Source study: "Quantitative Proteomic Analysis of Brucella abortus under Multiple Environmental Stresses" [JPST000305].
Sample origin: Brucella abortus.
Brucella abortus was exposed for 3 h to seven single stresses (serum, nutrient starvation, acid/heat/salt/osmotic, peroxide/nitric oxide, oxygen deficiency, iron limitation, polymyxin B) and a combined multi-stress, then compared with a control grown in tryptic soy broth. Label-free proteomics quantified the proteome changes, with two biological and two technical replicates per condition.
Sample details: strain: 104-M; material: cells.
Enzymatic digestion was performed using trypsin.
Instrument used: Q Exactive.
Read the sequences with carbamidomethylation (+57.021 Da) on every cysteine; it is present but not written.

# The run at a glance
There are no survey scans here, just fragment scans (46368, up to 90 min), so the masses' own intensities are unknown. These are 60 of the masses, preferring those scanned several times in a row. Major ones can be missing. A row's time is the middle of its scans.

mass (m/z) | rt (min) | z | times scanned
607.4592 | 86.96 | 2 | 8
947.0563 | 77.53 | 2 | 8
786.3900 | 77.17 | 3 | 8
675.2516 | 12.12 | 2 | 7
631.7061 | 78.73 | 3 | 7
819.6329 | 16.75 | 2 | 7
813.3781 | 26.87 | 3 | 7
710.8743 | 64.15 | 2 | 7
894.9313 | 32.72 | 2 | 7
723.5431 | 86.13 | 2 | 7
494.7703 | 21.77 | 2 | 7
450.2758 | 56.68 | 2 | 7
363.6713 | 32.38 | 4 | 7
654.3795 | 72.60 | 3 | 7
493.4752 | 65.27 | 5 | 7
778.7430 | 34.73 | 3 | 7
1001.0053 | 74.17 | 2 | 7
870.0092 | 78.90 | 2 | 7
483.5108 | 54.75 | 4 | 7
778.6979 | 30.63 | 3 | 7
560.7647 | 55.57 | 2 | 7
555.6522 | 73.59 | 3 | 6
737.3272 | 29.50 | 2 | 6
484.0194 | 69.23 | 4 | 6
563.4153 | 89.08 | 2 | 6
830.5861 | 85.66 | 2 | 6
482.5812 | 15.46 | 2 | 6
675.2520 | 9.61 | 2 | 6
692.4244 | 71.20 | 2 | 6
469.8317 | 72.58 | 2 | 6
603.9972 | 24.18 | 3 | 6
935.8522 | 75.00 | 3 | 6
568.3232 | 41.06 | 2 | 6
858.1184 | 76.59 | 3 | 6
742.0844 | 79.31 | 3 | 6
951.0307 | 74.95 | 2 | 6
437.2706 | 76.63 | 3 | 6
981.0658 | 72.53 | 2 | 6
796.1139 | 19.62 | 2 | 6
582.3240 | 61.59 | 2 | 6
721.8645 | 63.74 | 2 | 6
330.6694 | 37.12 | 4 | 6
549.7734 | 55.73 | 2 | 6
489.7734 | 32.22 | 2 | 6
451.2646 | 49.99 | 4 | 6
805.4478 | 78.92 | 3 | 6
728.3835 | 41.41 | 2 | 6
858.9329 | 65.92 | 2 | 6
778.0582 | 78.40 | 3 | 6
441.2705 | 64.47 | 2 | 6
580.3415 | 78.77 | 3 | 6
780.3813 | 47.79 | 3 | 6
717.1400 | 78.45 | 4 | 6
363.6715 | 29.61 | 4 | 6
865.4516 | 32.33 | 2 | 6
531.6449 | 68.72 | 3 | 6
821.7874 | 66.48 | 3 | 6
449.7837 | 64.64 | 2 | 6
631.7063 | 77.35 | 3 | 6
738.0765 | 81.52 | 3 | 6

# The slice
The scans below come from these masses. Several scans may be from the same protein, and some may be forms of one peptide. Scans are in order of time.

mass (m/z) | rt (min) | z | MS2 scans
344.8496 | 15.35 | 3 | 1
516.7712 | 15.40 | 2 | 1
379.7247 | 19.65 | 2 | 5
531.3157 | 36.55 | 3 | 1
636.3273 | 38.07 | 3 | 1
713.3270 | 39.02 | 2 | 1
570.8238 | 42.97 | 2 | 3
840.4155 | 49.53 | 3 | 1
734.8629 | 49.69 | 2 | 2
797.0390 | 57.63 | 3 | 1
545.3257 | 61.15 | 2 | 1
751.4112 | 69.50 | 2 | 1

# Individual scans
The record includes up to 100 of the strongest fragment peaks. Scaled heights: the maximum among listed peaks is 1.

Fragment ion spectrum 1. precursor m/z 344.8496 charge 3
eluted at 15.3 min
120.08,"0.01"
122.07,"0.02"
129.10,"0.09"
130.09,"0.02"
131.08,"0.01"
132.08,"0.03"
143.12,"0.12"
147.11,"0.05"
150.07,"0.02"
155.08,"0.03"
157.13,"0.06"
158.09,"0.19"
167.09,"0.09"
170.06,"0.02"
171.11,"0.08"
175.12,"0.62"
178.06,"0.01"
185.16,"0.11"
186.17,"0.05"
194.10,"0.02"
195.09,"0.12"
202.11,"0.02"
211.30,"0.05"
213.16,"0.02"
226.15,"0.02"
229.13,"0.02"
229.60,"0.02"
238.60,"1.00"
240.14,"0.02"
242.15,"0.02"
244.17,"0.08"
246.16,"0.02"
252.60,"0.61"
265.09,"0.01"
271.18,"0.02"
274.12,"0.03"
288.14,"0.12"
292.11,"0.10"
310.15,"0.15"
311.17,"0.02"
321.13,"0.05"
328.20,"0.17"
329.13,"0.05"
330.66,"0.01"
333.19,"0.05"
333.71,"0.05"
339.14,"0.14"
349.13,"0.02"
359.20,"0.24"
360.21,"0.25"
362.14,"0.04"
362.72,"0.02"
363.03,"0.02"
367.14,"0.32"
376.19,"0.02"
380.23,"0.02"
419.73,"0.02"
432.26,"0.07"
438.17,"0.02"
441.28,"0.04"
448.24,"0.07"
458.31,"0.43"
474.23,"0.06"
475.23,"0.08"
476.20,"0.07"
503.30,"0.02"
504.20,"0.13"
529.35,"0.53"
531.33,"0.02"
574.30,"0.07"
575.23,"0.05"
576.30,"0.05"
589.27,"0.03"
Rank 1: HGDGHAIGLR (secure)
Protein: Peptidase, M20/M25/M40 family (BruAb1_2012, Q57AM0)
Peak identities: 143.12: IG-CO internal | 167.09: a2 | 171.11: IG internal | 175.12: y1 | 195.09: b2 | 242.15: AIG internal | 252.60: b5²⁺ | 271.18: y2-NH3 | 292.11: b3-H2O | 328.20: y3-NH3 | 333.71: y6²⁺ | 339.14: a4 | 349.13: b4-H2O | 367.14: b4 | 419.73: y8²⁺ | 441.28: y4-NH3 | 448.24: y9²⁺ | 458.31: y4 | 476.20: a5 | 504.20: b5 | 529.35: y5 | 575.23: b6

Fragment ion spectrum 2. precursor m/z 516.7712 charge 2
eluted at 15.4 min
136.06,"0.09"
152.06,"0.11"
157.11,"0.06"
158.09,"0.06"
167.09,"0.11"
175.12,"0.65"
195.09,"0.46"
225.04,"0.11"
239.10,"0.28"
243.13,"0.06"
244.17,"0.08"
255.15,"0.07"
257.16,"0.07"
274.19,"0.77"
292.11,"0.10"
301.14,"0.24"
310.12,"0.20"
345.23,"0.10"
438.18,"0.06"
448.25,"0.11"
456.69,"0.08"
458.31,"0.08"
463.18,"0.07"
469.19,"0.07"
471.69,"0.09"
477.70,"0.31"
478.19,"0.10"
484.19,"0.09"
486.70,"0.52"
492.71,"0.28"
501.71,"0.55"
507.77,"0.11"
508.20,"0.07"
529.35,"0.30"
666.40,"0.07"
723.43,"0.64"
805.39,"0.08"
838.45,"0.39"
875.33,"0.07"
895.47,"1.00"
Same neutral mass as scan 1, at another charge and at about the same time. Recurring here: that scan's b2, y1, y4, y5 and y9²⁺.
Rank 1: HGDGHAIGLR (secure)
Protein: Peptidase, M20/M25/M40 family (BruAb1_2012, Q57AM0)
Peak identities: 157.11: y1-H2O | 158.09: y1-NH3 | 167.09: a2 | 175.12: y1 | 195.09: b2 | 292.11: b3-H2O | 310.12: b3 | 345.23: y3 | 448.25: y9²⁺ | 458.31: y4 | 507.77: parent-H2O²⁺ | 529.35: y5 | 666.40: y6 | 723.43: y7 | 838.45: y8 | 895.47: y9

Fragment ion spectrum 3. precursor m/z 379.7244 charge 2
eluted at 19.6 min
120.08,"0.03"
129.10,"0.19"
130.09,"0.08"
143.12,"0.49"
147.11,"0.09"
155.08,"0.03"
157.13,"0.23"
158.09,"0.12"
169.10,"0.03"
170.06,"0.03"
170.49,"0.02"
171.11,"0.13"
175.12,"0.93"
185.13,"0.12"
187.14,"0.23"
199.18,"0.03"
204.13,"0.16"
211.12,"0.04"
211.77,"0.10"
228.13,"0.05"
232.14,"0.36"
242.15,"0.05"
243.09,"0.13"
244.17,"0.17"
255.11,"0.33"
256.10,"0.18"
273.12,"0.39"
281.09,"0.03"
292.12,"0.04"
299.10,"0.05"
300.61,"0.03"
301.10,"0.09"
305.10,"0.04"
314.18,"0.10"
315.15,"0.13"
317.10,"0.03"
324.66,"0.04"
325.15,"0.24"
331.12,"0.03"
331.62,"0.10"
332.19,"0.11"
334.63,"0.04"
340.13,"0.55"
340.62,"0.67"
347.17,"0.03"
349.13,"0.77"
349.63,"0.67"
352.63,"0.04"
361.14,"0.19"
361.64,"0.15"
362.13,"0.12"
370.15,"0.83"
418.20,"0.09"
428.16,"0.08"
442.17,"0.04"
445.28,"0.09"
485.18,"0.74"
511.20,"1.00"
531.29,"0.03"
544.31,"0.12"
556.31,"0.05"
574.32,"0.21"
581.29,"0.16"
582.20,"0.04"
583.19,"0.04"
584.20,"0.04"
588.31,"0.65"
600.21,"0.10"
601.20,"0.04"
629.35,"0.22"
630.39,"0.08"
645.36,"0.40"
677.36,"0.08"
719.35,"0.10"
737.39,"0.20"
Rank 1: LAELQGK (probable)
Protein: Sun, sun protein (sun, Q57B73)
Peak identities: 129.10: y1-H2O | 147.11: y1 | 157.13: a2 | 185.13: b2 | 204.13: y2 | 314.18: y6-H2O²⁺ | 332.19: y3 | 445.28: y4 | 556.31: y5-H2O | 574.32: y5 | 645.36: y6

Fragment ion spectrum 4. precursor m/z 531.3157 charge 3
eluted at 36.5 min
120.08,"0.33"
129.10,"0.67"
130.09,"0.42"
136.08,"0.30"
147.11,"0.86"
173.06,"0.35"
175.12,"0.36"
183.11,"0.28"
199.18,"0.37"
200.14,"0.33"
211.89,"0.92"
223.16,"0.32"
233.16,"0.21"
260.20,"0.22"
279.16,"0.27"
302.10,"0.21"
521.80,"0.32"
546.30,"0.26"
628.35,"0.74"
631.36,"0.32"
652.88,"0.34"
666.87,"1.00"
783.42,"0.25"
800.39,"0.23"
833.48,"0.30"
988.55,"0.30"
Rank 1: RLDRPLPENAVALK (probable)
Protein: Sun, sun protein (sun, Q57B73)
Peak identities: 129.10: y1-H2O | 130.09: y1-NH3 | 147.11: y1 | 260.20: y2 | 546.30: b9²⁺ | 631.36: b11²⁺ | 652.88: y12-H2O²⁺ | 666.87: b12²⁺

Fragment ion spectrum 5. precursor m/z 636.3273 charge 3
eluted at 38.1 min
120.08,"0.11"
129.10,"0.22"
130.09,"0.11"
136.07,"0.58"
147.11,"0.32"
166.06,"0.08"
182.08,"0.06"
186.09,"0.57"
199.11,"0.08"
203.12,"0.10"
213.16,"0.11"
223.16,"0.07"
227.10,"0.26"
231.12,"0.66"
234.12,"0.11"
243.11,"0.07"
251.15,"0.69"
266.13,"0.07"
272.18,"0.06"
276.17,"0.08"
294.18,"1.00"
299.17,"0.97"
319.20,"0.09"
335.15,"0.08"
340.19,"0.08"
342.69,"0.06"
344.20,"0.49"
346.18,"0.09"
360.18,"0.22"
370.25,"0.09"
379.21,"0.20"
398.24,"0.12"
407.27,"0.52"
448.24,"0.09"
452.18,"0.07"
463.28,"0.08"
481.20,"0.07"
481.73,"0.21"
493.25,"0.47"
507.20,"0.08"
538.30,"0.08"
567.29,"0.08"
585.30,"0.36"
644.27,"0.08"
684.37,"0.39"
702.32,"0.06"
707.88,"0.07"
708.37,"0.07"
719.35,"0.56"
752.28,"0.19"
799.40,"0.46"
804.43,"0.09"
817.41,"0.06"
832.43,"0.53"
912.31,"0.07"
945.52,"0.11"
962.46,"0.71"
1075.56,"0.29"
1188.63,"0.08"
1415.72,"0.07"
Rank 1: LHQNPELLYDVHETAK (secure)
Protein: Peptidase, M20/M25/M40 family (BruAb1_2012, Q57AM0)
Peak identities: 129.10: y1-H2O | 130.09: y1-NH3 | 136.07: imm. Y | 147.11: y1 | 199.11: PE-CO internal | 223.16: a2 | 227.10: PE internal | 243.11: QN internal | 251.15: b2 | 266.13: HQ internal | 319.20: y3 | 340.19: PEL internal | 342.69: y6²⁺ | 360.18: b6²⁺ | 379.21: b3 | 448.24: y4 | 481.20: DVHE internal | 481.73: y8²⁺ | 493.25: b4 | 567.29: y5-H2O | 585.30: y5 | 684.37: y6 | 702.32: b6-NH3 | 707.88: y12²⁺ | 719.35: b6 | 799.40: y7 | 804.43: a7 | 832.43: b7 | 945.52: b8 | 962.46: y8 | 1075.56: y9 | 1188.63: y10

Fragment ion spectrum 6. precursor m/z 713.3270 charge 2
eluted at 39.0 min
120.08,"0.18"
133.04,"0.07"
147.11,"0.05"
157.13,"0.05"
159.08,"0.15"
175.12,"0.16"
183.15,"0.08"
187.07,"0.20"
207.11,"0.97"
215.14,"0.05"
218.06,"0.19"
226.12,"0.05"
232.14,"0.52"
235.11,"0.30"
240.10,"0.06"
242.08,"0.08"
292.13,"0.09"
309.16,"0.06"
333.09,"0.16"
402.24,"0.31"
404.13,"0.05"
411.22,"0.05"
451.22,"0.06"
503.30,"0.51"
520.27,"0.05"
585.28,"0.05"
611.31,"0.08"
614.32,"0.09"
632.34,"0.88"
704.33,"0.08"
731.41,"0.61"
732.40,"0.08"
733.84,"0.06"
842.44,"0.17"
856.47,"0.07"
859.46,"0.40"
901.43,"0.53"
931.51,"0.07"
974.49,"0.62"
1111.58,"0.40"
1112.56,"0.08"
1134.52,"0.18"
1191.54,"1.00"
Rank 1: SFGCDQVETGIGR (secure)
Protein: Peptidase, M20/M25/M40 family (BruAb1_2012, Q57AM0)
Peak identities: 120.08: imm. F | 133.04: imm. C(cam) | 159.08: TG internal | 175.12: y1 | 207.11: a2 | 218.06: GC internal | 232.14: y2 | 235.11: b2 | 292.13: b3 | 333.09: GCD internal | 402.24: y4 | 404.13: CDQ internal | 503.30: y5 | 614.32: y6-H2O | 632.34: y6 | 731.41: y7 | 842.44: y8-NH3 | 859.46: y8 | 974.49: y9 | 1134.52: y10 | 1191.54: y11

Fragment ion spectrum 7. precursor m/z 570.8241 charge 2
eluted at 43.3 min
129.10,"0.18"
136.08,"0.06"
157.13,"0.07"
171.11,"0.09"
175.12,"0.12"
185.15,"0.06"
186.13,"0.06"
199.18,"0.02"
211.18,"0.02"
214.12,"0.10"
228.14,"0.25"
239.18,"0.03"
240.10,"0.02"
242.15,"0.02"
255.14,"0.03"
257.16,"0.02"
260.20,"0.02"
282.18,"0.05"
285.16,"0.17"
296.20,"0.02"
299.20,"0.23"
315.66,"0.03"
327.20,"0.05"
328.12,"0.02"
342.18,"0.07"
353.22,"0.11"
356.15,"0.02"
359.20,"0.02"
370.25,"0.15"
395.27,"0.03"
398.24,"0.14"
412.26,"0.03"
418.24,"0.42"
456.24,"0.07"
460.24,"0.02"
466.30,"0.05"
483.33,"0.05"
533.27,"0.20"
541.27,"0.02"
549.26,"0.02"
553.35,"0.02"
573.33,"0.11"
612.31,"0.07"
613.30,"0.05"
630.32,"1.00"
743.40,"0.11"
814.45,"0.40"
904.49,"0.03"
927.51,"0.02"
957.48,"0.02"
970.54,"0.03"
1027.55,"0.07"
Rank 1: LGGVALPN[Deamidated]GSVR (secure)
Protein: Sun, sun protein (sun, Q57B73)
Peak identities: 171.11: b2 | 175.12: y1 | 214.12: GGV internal | 228.14: b3 | 257.16: y2-NH3 | 282.18: ALP internal | 285.16: GGVA internal | 315.66: y6²⁺ | 327.20: b4 | 370.25: a5 | 398.24: b5 | 418.24: y4 | 533.27: y5 | 612.31: y6-H2O | 613.30: y6-NH3 | 630.32: y6 | 743.40: y7 | 814.45: y8 | 970.54: y10 | 1027.55: y11

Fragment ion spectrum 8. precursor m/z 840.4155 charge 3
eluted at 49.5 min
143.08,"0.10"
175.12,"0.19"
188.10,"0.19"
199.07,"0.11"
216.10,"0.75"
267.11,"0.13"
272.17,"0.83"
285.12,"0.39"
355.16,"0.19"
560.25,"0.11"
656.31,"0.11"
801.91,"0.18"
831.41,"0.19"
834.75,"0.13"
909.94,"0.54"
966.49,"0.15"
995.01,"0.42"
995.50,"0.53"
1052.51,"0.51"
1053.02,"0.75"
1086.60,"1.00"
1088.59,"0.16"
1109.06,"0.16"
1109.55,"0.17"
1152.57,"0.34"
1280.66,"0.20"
Rank 1: NTSLDGLTDNAHGHPQYLALEPR (secure)
Protein: Sun, sun protein (sun, Q57B73)
Peak identities: 175.12: y1 | 188.10: a2 | 199.07: b2-NH3 | 216.10: b2 | 272.17: y2 | 285.12: b3-H2O | 801.91: y14²⁺ | 834.75: parent-NH3³⁺ | 909.94: y16²⁺ | 966.49: y17²⁺ | 995.01: y18²⁺ | 1052.51: y19²⁺ | 1086.60: y9 | 1109.06: y20²⁺ | 1152.57: y21²⁺ | 1280.66: y11

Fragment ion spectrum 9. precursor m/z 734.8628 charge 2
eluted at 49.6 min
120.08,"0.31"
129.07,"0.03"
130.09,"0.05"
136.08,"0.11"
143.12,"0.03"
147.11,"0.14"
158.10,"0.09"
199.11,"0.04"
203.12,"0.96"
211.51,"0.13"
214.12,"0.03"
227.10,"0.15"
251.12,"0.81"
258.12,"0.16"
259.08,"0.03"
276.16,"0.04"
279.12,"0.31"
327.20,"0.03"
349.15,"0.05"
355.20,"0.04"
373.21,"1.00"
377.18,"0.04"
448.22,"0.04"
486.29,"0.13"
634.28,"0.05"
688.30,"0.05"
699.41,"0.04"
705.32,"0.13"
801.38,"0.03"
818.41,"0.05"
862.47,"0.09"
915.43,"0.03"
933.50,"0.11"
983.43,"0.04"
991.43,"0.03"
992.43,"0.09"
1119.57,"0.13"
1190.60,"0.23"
Rank 1: FMAGEAYNVIPEK (secure)
Protein: Peptidase, M20/M25/M40 family (BruAb1_2012, Q57AM0)
Peak identities: 120.08: imm. F | 129.07: AG internal | 130.09: y1-NH3 | 136.08: imm. Y | 147.11: y1 | 199.11: PE-CO internal | 214.12: NV internal | 227.10: PE internal | 251.12: a2 | 276.16: y2 | 279.12: b2 | 327.20: NVI internal | 349.15: AYN internal | 355.20: y3-H2O | 373.21: y3 | 377.18: YNV internal | 448.22: AYNV internal | 486.29: y4 | 699.41: y6 | 862.47: y7 | 933.50: y8 | 983.43: b9 | 1119.57: y10 | 1190.60: y11

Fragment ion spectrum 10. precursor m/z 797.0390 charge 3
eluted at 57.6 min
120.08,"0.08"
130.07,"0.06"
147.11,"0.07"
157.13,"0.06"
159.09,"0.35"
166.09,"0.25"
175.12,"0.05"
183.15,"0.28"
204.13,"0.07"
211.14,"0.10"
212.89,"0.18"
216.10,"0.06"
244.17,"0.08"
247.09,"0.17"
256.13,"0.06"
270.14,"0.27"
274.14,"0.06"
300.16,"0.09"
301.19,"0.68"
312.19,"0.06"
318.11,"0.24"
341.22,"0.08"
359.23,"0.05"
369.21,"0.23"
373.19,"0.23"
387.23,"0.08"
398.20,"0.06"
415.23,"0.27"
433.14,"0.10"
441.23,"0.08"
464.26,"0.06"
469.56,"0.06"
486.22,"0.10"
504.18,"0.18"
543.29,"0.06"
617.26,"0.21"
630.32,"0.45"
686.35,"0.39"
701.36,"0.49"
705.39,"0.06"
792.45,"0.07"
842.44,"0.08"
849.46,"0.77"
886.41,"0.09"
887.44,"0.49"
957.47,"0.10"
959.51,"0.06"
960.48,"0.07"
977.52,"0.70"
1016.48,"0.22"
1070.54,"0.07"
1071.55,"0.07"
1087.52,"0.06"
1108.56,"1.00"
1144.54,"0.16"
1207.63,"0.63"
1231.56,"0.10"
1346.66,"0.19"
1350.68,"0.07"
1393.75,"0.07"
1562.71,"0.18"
Rank 1: ADMDALPITETSGAEWASQNPGK (secure)
Protein: Peptidase, M20/M25/M40 family (BruAb1_2012, Q57AM0)
Peak identities: 147.11: y1 | 159.09: imm. W | 204.13: y2 | 216.10: SGA internal | 300.16: DAL internal | 301.19: y3 | 312.19: PIT internal | 318.11: b3 | 398.20: y4-NH3 | 415.23: y4 | 433.14: b4 | 441.23: PITE internal | 504.18: b5 | 543.29: y5 | 617.26: b6 | 630.32: y6 | 701.36: y7 | 887.44: y8 | 1016.48: y9 | 1087.52: y10 | 1144.54: y11 | 1231.56: y12 | 1562.71: y15

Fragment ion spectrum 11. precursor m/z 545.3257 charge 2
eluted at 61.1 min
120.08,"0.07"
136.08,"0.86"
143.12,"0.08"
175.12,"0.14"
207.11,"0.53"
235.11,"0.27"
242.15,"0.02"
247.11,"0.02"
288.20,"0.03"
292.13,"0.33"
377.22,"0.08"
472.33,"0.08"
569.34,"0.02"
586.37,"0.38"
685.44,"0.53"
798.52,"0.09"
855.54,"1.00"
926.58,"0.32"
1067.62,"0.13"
Rank 1: YAGLVNALLR (secure)
Protein: Sun, sun protein (sun, Q57B73)
Peak identities: 136.08: imm. Y | 175.12: y1 | 207.11: a2 | 235.11: b2 | 242.15: AGL internal | 288.20: y2 | 292.13: b3 | 472.33: y4 | 569.34: y5-NH3 | 586.37: y5 | 685.44: y6 | 798.52: y7 | 855.54: y8 | 926.58: y9

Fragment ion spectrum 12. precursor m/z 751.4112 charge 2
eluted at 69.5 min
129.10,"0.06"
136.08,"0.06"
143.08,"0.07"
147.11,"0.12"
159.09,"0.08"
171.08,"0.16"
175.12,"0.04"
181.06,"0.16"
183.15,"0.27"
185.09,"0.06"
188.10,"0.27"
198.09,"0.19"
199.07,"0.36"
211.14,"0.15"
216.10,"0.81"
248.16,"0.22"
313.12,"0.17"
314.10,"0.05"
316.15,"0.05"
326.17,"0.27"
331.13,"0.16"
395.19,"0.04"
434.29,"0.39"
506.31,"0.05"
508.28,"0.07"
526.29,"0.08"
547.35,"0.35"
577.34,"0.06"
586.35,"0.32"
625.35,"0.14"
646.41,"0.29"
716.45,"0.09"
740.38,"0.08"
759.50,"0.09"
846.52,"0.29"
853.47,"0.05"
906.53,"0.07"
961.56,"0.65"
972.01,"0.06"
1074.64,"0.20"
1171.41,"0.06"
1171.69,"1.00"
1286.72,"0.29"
Rank 1: NTDPLDSLVISVTK (secure)
Protein: Peptidase, M20/M25/M40 family (BruAb1_2012, Q57AM0)
Peak identities: 183.15: PL-CO internal | 188.10: a2 | 198.09: b2-H2O | 199.07: b2-NH3 | 211.14: PL internal | 216.10: b2 | 248.16: y2 | 313.12: b3-H2O | 314.10: b3-NH3 | 316.15: LDS internal | 326.17: DPL internal | 331.13: b3 | 526.29: PLDSL internal | 547.35: y5 | 577.34: y11-H2O²⁺ | 586.35: y11²⁺ | 625.35: PLDSLV internal | 646.41: y6 | 759.50: y7 | 846.52: y8 | 961.56: y9 | 1074.64: y10 | 1171.69: y11 | 1286.72: y12

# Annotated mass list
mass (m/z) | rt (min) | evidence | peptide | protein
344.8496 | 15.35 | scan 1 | HGDGHAIGLR | Peptidase, M20/M25/M40 family (Q57AM0)
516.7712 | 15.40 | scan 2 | HGDGHAIGLR | Peptidase, M20/M25/M40 family (Q57AM0)
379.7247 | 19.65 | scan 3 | LAELQGK | sun
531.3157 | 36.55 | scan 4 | RLDRPLPENAVALK | sun
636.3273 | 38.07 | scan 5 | LHQNPELLYDVHETAK | Peptidase, M20/M25/M40 family (Q57AM0)
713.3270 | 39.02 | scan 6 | SFGCDQVETGIGR | Peptidase, M20/M25/M40 family (Q57AM0)
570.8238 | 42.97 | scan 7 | LGGVALPN[Deamidated]GSVR | sun
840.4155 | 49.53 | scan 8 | NTSLDGLTDNAHGHPQYLALEPR | sun
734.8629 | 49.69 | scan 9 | FMAGEAYNVIPEK | Peptidase, M20/M25/M40 family (Q57AM0)
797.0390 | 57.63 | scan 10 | ADMDALPITETSGAEWASQNPGK | Peptidase, M20/M25/M40 family (Q57AM0)
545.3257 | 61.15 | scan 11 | YAGLVNALLR | sun
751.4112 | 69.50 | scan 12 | NTDPLDSLVISVTK | Peptidase, M20/M25/M40 family (Q57AM0)

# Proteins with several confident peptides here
- Scans 1, 2, 5, 6, 9, 10 and 12: 6 peptides of Peptidase, M20/M25/M40 family (BruAb1_2012, Q57AM0). These scans cover residues 21-36, 44-56, 67-99 and 226-252 of its 387 residues.
- Scans 3, 4, 7, 8 and 11: 5 peptides of Sun, sun protein (sun, Q57B73). These scans cover residues 46-68, 94-107, 144-153, 218-229 and 364-370 of its 465 residues.